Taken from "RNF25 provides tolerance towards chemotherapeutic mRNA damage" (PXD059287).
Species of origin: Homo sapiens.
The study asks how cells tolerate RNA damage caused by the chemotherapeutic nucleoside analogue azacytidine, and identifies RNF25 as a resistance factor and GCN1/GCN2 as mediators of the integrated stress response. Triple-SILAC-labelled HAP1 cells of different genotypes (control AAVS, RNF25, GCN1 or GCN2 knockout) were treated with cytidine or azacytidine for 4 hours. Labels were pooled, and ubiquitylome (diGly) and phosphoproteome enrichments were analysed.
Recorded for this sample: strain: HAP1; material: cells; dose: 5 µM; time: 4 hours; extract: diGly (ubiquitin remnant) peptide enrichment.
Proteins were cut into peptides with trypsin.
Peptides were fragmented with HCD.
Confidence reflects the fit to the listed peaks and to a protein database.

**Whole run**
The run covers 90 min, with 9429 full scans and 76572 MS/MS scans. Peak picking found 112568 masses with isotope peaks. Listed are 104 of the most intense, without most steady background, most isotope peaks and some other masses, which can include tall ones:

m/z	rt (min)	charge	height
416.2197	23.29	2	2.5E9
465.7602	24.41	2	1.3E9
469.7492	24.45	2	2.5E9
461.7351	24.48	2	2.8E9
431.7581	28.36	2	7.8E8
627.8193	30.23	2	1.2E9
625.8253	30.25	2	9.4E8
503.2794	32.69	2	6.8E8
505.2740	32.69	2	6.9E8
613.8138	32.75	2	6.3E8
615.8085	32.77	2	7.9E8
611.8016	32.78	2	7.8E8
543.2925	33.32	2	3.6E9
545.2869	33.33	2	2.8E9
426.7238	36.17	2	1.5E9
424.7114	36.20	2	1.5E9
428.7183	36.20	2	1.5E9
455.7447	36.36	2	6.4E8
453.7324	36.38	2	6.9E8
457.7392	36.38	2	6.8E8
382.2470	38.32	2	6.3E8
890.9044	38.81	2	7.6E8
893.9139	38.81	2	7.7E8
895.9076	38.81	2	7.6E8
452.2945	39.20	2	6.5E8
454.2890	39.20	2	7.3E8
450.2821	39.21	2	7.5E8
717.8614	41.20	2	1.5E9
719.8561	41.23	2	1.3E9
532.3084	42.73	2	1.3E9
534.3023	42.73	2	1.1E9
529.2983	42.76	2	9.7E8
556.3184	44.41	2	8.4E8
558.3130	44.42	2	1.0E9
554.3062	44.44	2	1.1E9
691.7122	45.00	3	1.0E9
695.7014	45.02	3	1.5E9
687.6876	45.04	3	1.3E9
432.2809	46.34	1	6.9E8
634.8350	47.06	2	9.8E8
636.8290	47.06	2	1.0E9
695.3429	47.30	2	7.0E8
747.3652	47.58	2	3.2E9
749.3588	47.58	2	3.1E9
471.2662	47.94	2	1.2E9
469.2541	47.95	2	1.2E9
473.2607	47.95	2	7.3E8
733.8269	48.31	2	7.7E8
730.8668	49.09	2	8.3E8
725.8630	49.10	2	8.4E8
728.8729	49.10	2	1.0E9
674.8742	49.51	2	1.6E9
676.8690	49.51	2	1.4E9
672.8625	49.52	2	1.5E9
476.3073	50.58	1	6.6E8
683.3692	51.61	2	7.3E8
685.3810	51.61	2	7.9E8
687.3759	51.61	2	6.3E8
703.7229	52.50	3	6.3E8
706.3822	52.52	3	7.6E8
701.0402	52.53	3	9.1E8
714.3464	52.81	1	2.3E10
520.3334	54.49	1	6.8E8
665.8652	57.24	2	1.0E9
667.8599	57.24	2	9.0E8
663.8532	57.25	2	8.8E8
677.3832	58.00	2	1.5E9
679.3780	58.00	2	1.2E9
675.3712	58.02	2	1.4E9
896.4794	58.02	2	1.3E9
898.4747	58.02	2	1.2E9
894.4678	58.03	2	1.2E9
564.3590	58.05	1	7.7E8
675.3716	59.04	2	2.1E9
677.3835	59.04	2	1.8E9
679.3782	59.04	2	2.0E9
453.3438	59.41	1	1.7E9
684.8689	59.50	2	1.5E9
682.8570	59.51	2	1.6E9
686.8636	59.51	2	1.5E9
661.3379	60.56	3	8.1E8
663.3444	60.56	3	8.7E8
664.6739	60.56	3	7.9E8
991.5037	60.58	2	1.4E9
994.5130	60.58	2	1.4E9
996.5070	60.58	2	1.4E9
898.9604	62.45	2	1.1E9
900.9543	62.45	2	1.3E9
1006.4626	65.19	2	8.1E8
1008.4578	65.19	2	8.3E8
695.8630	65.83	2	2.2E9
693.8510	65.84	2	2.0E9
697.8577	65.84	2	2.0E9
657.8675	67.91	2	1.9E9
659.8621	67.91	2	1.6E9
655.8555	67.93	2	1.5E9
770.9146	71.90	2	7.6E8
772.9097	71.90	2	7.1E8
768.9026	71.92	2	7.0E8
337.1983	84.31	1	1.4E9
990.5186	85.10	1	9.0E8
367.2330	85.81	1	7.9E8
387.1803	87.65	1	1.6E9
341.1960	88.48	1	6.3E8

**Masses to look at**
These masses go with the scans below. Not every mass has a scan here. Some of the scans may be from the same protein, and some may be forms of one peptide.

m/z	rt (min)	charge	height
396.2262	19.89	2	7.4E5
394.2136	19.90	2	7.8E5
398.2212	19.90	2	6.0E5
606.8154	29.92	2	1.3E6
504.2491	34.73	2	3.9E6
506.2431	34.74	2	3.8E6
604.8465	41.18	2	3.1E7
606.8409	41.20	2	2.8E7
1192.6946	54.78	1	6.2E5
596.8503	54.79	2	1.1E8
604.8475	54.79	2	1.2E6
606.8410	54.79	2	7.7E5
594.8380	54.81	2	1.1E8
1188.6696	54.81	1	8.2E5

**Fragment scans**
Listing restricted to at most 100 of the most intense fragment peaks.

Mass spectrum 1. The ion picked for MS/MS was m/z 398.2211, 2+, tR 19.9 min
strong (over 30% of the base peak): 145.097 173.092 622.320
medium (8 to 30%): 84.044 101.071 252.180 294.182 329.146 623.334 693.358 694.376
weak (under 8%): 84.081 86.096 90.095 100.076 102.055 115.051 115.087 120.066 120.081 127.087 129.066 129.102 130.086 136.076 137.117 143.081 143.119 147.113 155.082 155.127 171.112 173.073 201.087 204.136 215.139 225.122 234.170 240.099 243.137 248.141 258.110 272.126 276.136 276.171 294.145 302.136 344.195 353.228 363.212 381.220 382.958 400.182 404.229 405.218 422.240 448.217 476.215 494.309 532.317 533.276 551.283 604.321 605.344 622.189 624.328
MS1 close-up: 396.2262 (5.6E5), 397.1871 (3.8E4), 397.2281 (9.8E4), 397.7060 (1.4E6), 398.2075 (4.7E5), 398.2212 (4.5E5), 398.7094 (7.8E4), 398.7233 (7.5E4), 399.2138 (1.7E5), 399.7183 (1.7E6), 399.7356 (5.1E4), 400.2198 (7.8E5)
Explained peaks:
84.04 → imm. E-18
86.10 → imm. L/I
102.06 → imm. E
137.12 → y_1-18
145.10 → a_2
155.08 → b_2-18
155.13 → y_1
173.09 → b_2
201.09 → AE internal
234.17 → y_2-18
252.18 → y_2
302.14 → b_3
363.21 → y_3-18
381.22 → y_3
494.31 → y_4
605.34 → y_5-18
694.38 → y_6
Matches:
- TAEIEPK(+8.01): 99%
From: Basal cell adhesion molecule (BCAM, P50895)

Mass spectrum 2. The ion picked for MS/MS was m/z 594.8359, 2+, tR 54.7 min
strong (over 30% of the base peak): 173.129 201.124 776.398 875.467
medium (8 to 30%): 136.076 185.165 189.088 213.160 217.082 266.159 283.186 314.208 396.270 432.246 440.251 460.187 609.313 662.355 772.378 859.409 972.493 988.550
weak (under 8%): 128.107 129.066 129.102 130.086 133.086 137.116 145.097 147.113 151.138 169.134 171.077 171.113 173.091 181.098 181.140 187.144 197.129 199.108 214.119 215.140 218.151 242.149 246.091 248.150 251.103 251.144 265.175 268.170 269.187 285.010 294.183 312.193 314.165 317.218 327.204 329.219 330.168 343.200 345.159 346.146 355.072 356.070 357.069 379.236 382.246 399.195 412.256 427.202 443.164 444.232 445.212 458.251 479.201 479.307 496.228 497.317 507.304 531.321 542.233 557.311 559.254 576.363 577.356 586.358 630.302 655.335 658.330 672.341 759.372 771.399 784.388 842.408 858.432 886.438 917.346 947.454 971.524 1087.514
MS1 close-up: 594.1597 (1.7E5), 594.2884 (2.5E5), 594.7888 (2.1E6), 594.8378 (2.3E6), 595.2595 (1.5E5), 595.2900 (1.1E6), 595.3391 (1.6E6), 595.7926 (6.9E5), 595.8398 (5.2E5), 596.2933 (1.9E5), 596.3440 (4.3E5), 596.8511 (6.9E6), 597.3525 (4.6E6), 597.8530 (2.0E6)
Explained peaks:
129.10 → y_1-18
130.09 → y_1-17
147.11 → y_1
171.11 → VA internal
173.13 → a_2
185.17 → VI-28 internal
201.12 → b_2
213.16 → VI internal
214.12 → VN internal
218.15 → y_2
246.09 → NM internal
266.16 → y_5^2+
314.21 → b_3
317.22 → y_3
327.20 → IVN internal
345.16 → VNM internal
346.15 → MVD internal
432.25 → y_4
445.21 → MVDV internal
460.19 → NMVD internal
662.36 → y_6
759.37 → y_7-17
776.40 → y_7
858.43 → y_8-17
875.47 → y_8
971.52 → b_9
988.55 → y_9
Matches:
- TVIVNMVDVAK: 99%
From: Eukaryotic translation initiation factor 5 (EIF5, P55010)

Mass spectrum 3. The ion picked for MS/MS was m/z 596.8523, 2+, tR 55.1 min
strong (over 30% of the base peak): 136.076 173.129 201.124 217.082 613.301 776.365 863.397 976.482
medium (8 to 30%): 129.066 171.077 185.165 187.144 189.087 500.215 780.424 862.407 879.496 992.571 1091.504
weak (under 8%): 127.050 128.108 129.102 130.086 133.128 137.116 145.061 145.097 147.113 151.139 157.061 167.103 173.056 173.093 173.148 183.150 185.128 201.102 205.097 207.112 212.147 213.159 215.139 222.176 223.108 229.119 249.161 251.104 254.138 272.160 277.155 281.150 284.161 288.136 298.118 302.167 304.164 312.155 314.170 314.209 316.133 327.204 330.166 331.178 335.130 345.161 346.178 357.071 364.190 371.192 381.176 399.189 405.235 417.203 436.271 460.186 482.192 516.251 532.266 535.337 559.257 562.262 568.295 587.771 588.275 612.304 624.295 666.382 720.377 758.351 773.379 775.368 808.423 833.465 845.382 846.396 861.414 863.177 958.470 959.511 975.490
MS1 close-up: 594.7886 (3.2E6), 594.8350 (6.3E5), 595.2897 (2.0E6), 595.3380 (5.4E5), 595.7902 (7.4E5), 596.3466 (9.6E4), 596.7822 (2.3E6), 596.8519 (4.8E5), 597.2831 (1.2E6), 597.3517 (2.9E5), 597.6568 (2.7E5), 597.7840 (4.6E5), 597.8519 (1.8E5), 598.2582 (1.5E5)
Against scan 2, this peptide measures about 4.03 Da heavier. The peaks in common include scan 2's b_2 and b_3. Moved by the same mass: that scan's y_4 to 436.27, y_6 to 666.38, y_7 to 780.42, y_8 to 879.50, y_9 to 992.57.
Explained peaks:
133.13 → y_1-18
151.14 → y_1
173.13 → a_2
201.12 → b_2
222.18 → y_2
314.21 → b_3
436.27 → y_4
535.34 → y_5
666.38 → y_6
780.42 → y_7
879.50 → y_8
992.57 → y_9
Matches:
- TVIVNMVDVAK(+4.03): 90%
From: Eukaryotic translation initiation factor 5 (EIF5, P55010)

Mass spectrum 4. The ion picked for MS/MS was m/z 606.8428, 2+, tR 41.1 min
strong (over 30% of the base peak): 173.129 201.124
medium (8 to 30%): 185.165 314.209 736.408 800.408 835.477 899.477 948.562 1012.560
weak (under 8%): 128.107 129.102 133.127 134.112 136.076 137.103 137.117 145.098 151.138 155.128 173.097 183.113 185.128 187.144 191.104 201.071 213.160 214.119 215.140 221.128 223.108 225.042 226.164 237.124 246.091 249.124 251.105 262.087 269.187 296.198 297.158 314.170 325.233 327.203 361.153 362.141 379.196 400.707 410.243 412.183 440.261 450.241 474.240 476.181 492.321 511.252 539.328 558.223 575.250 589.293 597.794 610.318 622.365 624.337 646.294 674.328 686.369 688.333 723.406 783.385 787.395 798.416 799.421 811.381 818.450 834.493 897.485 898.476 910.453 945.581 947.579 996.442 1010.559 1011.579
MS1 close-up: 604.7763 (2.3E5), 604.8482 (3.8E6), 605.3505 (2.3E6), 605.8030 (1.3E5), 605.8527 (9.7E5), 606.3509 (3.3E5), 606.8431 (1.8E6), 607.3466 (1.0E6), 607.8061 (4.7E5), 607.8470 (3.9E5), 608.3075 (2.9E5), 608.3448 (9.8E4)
Compared with scan 2, the neutral mass is about 24.01 Da heavier. Shared peaks include scan 2's b_2 and b_3. Shifted by that mass: that scan's y_6 to 686.37, y_7 to 800.41, y_8 to 899.48, y_9 to 1012.56.
Explained peaks:
137.12 → y_1-18
155.13 → y_1
173.13 → a_2
183.11 → b_2-18
185.17 → VI-28 internal
201.12 → b_2
213.16 → VI internal
214.12 → VN internal
226.16 → y_2
262.09 → NM(+15.99) internal
296.20 → b_3-18
314.17 → VDV internal
314.21 → b_3
325.23 → y_3
327.20 → IVN internal
361.15 → VNM(+15.99) internal
362.14 → M(+15.99)VD internal
400.71 → y_7^2+
440.26 → y_4
450.24 → y_8^2+
474.24 → IVNM(+15.99) internal
476.18 → NM(+15.99)VD internal
539.33 → y_5
622.37 → y_6-64
686.37 → y_6
736.41 → y_7-64
783.39 → y_7-17
800.41 → y_7
835.48 → y_8-64
899.48 → y_8
948.56 → y_9-64
1012.56 → y_9
Matches:
- TVIVNM(+15.99)VDVAK(+8.01): 99%
From: Eukaryotic translation initiation factor 5 (EIF5, P55010)

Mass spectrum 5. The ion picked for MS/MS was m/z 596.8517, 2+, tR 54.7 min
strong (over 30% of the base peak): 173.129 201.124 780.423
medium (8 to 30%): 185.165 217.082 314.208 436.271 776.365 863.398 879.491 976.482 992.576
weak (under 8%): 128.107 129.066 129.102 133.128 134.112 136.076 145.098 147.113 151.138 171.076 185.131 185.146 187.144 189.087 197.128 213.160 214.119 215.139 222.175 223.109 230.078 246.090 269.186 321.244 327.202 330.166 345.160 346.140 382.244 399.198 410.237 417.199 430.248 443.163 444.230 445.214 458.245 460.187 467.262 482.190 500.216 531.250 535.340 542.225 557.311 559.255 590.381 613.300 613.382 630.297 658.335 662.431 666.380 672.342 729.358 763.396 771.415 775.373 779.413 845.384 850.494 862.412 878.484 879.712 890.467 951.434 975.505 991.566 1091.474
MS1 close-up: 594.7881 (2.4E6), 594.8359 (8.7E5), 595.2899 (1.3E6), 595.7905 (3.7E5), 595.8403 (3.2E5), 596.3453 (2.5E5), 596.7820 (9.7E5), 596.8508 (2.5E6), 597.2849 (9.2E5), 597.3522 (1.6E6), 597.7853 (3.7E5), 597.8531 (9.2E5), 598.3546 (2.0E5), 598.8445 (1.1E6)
Same precursor as scan 3 and at about the same time. Recurring here: scan 3's y_1, y_2, y_4, y_5, y_6, y_7, y_8 and y_9.
Explained peaks:
133.13 → y_1-18
134.11 → y_1-17
151.14 → y_1
173.13 → a_2
185.17 → VI-28 internal
201.12 → b_2
213.16 → VI internal
214.12 → VN internal
222.18 → y_2
246.09 → NM internal
314.21 → b_3
321.24 → y_3
327.20 → IVN internal
345.16 → VNM internal
436.27 → y_4
444.23 → VNMV internal
445.21 → MVDV internal
458.25 → IVNM internal
460.19 → NMVD internal
535.34 → y_5
666.38 → y_6
763.40 → y_7-17
780.42 → y_7
879.49 → y_8
992.58 → y_9
Matches:
- TVIVNMVDVAK(+4.03): 99%
From: Eukaryotic translation initiation factor 5 (EIF5, P55010)

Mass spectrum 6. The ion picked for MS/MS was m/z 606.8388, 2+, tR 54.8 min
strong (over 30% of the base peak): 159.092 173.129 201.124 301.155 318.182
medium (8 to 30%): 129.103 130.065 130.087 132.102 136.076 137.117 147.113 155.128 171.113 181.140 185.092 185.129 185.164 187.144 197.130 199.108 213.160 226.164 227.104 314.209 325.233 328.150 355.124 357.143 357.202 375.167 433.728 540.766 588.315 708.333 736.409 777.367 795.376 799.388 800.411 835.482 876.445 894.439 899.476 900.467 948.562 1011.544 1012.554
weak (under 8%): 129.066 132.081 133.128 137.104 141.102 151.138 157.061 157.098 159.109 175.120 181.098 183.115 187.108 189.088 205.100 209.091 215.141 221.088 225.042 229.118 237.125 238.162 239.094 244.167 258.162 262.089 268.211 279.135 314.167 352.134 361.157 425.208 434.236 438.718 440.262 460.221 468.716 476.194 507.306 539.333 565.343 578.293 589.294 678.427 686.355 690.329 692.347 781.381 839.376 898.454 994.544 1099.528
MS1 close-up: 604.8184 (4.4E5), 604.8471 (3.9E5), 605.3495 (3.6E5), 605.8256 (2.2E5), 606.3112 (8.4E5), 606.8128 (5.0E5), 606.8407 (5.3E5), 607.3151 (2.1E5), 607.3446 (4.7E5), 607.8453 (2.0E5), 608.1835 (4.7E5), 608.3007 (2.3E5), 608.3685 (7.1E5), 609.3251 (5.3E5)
Same precursor as scan 4, but 14 min later. Shared peaks include that scan's y_2, y_3, y_4, y_5, y_6, y_7, y_8 and y_9.
Explained peaks:
137.12 → y_1-18
155.13 → y_1
173.13 → a_2
183.12 → b_2-18
201.12 → b_2
226.16 → y_2
314.21 → b_3
325.23 → y_3
361.16 → VNM(+15.99) internal
440.26 → y_4
460.22 → VNM(+15.99)V internal
539.33 → y_5
686.36 → y_6
736.41 → y_7-64
800.41 → y_7
835.48 → y_8-64
899.48 → y_8
948.56 → y_9-64
994.54 → y_9-18
1012.55 → y_9
Matches:
- TVIVNM(+15.99)VDVAK(+8.01): 99%
From: Eukaryotic translation initiation factor 5 (EIF5, P55010)

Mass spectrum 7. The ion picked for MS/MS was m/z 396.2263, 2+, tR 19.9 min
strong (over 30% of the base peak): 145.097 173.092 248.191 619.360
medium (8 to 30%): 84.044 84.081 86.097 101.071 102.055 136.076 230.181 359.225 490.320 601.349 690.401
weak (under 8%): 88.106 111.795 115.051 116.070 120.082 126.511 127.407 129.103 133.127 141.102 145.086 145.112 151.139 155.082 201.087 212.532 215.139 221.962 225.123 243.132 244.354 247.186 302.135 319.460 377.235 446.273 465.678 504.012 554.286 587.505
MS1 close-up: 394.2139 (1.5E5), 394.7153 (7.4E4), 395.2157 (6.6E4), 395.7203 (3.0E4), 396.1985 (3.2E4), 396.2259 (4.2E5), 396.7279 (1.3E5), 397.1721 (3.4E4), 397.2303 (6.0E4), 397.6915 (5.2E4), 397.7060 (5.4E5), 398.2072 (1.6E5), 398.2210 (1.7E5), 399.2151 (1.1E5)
Relative to scan 1, the neutral mass is about 3.99 Da lighter. Shared peaks include that scan's b_2 and b_3. Shifted by that mass: that scan's y_1 to 151.14, y_2 to 248.19, y_3 to 377.24, y_4 to 490.32, y_6 to 690.40.
Explained peaks:
84.04 → imm. E-18
86.10 → imm. L/I
102.06 → imm. E
133.13 → y_1-18
145.10 → a_2
151.14 → y_1
155.08 → b_2-18
173.09 → b_2
201.09 → AE internal
215.14 → EI-28 internal
225.12 → EI-18 internal
230.18 → y_2-18
243.13 → EI internal
248.19 → y_2
302.14 → b_3
359.23 → y_3-18
377.24 → y_3
490.32 → y_4
601.35 → y_5-18
619.36 → y_5
690.40 → y_6
Matches:
- TAEIEPK(+4.03): 99%
From: Basal cell adhesion molecule (BCAM, P50895)

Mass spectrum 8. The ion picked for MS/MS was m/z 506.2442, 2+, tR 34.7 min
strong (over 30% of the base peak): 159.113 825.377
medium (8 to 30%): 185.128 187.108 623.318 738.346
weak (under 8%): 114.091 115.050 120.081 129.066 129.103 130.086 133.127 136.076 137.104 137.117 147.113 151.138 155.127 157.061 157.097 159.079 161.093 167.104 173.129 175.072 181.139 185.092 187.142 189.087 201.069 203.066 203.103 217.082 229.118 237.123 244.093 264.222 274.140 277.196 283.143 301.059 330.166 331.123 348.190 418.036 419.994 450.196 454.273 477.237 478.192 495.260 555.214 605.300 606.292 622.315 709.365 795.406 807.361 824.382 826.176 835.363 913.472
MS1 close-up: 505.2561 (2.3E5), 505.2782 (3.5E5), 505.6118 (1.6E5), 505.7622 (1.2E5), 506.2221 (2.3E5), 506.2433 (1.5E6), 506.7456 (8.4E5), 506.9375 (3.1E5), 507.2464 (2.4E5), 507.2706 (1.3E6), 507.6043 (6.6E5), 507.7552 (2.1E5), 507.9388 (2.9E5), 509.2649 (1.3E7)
Explained peaks:
120.08 → imm. F
136.08 → imm. Y
159.11 → a_2
175.07 → SD-28 internal
185.13 → y_1
187.11 → b_2
203.07 → SD internal
244.09 → DQ internal
274.14 → b_3
331.12 → SDQ internal
348.19 → y_2
478.19 → SDQF internal
495.26 → y_3
606.29 → y_4-17
623.32 → y_4
738.35 → y_5
807.36 → y_6-18
825.38 → y_6
Matches:
- SVSDQFYR(+10.01): 99%
From: Eukaryotic translation initiation factor 5 (EIF5, P55010)

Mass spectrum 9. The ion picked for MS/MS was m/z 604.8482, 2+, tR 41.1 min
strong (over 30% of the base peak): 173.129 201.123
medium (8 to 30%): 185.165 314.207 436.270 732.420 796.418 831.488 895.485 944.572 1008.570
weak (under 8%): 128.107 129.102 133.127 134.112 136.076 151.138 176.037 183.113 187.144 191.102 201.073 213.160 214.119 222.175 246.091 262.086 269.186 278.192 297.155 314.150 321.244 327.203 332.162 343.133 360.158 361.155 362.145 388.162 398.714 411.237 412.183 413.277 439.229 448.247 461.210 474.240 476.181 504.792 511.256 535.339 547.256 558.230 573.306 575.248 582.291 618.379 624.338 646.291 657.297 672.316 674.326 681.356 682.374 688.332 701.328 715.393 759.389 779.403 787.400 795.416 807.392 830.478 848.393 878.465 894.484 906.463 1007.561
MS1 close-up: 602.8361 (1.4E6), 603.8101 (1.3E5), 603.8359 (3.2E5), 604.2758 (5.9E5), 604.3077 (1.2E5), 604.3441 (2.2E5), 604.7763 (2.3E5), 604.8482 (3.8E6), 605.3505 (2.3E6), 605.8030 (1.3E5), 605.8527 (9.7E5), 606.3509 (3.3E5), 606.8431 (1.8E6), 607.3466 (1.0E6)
Against scan 3, the neutral mass is about 15.99 Da heavier. Recurring here: that scan's b_2, b_3, y_1, y_2, y_4 and y_5. Shifted by that mass: that scan's y_6 to 682.37, y_7 to 796.42, y_8 to 895.49, y_9 to 1008.57.
Explained peaks:
133.13 → y_1-18
134.11 → y_1-17
151.14 → y_1
173.13 → a_2
183.11 → b_2-18
185.17 → VI-28 internal
201.12 → b_2
213.16 → VI internal
214.12 → VN internal
222.18 → y_2
262.09 → NM(+15.99) internal
314.21 → b_3
321.24 → y_3
327.20 → IVN internal
361.16 → VNM(+15.99) internal
398.71 → y_7^2+
413.28 → b_4
436.27 → y_4
448.25 → y_8^2+
461.21 → M(+15.99)VDV internal
474.24 → IVNM(+15.99) internal
476.18 → NM(+15.99)VD internal
504.79 → y_9^2+
535.34 → y_5
618.38 → y_6-64
682.37 → y_6
732.42 → y_7-64
796.42 → y_7
831.49 → y_8-64
878.47 → y_8-17
895.49 → y_8
944.57 → y_9-64
1008.57 → y_9
Matches:
- TVIVNM(+15.99)VDVAK(+4.03): 99%
From: Eukaryotic translation initiation factor 5 (EIF5, P55010)

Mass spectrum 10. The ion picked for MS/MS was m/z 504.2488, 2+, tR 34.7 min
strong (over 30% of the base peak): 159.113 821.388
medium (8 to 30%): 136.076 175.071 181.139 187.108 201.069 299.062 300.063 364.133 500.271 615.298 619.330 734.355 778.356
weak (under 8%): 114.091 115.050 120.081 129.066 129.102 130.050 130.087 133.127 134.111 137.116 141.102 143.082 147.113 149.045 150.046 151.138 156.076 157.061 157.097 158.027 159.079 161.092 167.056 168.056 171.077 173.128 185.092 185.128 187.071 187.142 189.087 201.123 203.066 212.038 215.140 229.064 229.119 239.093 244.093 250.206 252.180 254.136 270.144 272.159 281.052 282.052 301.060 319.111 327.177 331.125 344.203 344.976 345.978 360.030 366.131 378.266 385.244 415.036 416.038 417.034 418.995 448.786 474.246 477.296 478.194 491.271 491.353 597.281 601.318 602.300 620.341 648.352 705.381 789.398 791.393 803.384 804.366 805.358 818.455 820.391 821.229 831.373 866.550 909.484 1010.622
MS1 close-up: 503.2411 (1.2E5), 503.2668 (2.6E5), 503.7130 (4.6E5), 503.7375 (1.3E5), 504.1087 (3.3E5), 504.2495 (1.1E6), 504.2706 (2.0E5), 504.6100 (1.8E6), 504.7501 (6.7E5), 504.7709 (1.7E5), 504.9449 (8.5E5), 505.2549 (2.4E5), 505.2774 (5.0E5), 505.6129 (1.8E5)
Against scan 8, the neutral mass is about 3.99 Da lighter. Shared peaks include scan 8's b_2. Shifted by that mass: that scan's y_1 to 181.14, y_2 to 344.20, y_3 to 491.27, y_4 to 619.33, y_5 to 734.36.
Explained peaks:
120.08 → imm. F
136.08 → imm. Y
159.11 → a_2
175.07 → SD-28 internal
181.14 → y_1
187.11 → b_2
203.07 → SD internal
244.09 → DQ internal
327.18 → y_2-17
331.13 → SDQ internal
344.20 → y_2
474.25 → y_3-17
478.19 → SDQF internal
491.27 → y_3
601.32 → y_4-18
602.30 → y_4-17
619.33 → y_4
734.36 → y_5
803.38 → y_6-18
804.37 → y_6-17
821.39 → y_6
Matches:
- SVSDQFYR(+6.02): 99%
From: Eukaryotic translation initiation factor 5 (EIF5, P55010)

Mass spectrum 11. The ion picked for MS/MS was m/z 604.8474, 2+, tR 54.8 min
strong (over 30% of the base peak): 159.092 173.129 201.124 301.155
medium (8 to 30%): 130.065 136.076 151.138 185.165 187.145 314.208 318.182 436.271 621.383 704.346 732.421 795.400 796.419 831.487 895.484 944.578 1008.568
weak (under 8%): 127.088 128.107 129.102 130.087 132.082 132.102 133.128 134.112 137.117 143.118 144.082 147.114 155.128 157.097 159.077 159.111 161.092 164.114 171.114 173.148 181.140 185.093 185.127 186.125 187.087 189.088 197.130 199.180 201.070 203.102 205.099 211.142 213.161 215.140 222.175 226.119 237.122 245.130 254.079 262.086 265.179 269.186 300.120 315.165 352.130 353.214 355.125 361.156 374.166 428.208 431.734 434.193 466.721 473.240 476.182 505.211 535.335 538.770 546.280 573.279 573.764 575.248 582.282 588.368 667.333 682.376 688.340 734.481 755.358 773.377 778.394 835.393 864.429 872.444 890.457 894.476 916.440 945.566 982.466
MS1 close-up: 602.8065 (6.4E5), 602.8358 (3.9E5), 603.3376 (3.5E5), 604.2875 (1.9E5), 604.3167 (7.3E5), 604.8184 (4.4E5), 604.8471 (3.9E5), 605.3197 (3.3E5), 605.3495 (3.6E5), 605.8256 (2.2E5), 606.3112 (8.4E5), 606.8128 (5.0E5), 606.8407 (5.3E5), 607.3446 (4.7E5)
Same precursor as scan 9, but 14 min later. Shared peaks include scan 9's y_1, y_2, y_4, y_5, y_6, y_7, y_8 and y_9.
Explained peaks:
133.13 → y_1-18
134.11 → y_1-17
151.14 → y_1
173.13 → a_2
201.12 → b_2
222.18 → y_2
314.21 → b_3
361.16 → VNM(+15.99) internal
436.27 → y_4
476.18 → NM(+15.99)VD internal
535.34 → y_5
682.38 → y_6
732.42 → y_7-64
796.42 → y_7
831.49 → y_8-64
895.48 → y_8
944.58 → y_9-64
1008.57 → y_9
Matches:
- TVIVNM(+15.99)VDVAK(+4.03): 99%
From: Eukaryotic translation initiation factor 5 (EIF5, P55010)

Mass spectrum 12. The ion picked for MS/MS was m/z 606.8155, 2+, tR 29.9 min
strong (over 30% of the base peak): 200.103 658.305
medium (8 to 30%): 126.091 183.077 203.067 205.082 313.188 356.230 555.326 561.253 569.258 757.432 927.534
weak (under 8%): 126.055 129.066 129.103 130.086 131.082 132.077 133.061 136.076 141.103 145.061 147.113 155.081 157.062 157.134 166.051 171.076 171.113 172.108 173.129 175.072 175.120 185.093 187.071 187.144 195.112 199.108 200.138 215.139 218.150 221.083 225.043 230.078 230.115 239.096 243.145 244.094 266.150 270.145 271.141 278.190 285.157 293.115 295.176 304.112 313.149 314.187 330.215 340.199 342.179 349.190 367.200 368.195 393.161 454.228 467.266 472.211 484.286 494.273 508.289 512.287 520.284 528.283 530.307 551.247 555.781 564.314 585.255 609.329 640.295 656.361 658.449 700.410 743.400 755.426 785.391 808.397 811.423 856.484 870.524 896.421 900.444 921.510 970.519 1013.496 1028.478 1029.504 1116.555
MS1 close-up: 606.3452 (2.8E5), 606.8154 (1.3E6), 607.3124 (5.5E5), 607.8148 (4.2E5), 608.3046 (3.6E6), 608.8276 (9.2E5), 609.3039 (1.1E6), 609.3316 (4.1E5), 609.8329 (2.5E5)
Explained peaks:
172.11 → a_2
175.07 → SD-28 internal
183.08 → b_2-17
187.07 → y_2-18
195.11 → PP internal
200.10 → b_2
203.07 → SD internal
205.08 → y_2
266.15 → PPA internal
270.15 → PAT internal
295.18 → b_3-18
304.11 → TSD internal
313.19 → b_3
340.20 → K(+114.04)P internal
356.23 → LK(+114.04) internal
367.20 → PPAT internal
393.16 → y_4
454.23 → PPATS internal
484.29 → QLK(+114.04) internal
508.29 → K(+114.04)PPA internal
555.33 → b_4
561.25 → y_6
569.26 → PPATSD internal
640.30 → y_7-18
658.31 → y_7
900.44 → y_8
921.51 → b_8
Matches:
- AQLK(+114.04)PPATSDA: 99%
From: Integrin alpha-5 (ITGA5, P08648)

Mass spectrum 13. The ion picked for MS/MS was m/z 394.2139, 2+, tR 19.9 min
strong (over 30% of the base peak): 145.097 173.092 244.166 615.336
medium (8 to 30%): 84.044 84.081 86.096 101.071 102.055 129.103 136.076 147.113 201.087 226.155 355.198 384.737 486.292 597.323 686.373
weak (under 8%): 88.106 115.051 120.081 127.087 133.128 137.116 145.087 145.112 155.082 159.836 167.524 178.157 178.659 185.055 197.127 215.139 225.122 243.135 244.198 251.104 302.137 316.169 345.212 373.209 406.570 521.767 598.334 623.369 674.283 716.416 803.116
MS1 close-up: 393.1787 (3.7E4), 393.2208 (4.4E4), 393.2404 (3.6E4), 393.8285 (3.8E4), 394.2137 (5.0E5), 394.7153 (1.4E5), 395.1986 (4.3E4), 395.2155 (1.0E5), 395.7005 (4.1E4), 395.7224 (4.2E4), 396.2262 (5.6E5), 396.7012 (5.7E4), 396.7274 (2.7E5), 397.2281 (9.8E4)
Compared with scan 7, this peptide measures about 4.02 Da lighter. The peaks in common include that scan's b_2 and b_3. Shifted by that mass: scan 7's y_1 to 147.11, y_2 to 244.17, y_3 to 373.21, y_4 to 486.29, y_5 to 615.34.
Explained peaks:
84.04 → imm. E-18
84.08 → imm. K-17
86.10 → imm. L/I
102.06 → imm. E
129.10 → y_1-18
145.10 → a_2
147.11 → y_1
155.08 → b_2-18
173.09 → b_2
201.09 → AE internal
215.14 → EI-28 internal
225.12 → EI-18 internal
226.16 → y_2-18
243.14 → EI internal
244.17 → y_2
302.14 → b_3
355.20 → y_3-18
373.21 → y_3
486.29 → y_4
597.32 → y_5-18
615.34 → y_5
686.37 → y_6
Matches:
- TAEIEPK: 99%
From: Basal cell adhesion molecule (BCAM, P50895)

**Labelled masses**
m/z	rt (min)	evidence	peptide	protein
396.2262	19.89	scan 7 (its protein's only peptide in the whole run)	TAEIEPK(+4.03)	BCAM (rests on one peptide)
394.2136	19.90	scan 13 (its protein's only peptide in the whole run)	TAEIEPK	BCAM (rests on one peptide)
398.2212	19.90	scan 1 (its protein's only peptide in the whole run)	TAEIEPK(+8.01)	BCAM (rests on one peptide)
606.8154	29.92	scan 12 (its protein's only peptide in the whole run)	AQLK(+114.04)PPATSDA	ITGA5 (rests on one peptide)
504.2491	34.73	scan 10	SVSDQFYR(+6.02)	EIF5
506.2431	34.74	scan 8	SVSDQFYR(+10.01)	EIF5
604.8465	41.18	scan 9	TVIVNM(+15.99)VDVAK(+4.03)	EIF5
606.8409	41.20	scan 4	TVIVNM(+15.99)VDVAK(+8.01)	EIF5
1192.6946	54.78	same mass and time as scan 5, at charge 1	TVIVNMVDVAK(+4.03)	EIF5
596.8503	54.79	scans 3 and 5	TVIVNMVDVAK(+4.03)	EIF5
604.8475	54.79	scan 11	TVIVNM(+15.99)VDVAK(+4.03)	EIF5
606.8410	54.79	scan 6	TVIVNM(+15.99)VDVAK(+8.01)	EIF5
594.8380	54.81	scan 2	TVIVNMVDVAK	EIF5
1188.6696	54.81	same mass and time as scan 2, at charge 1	TVIVNMVDVAK	EIF5

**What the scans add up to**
- Scans 2, 3, 4, 5, 6, 8, 9, 10 and 11: 2 peptides of Eukaryotic translation initiation factor 5 (EIF5, P55010). These scans cover residues 8-15 and 34-44 of its 431 residues.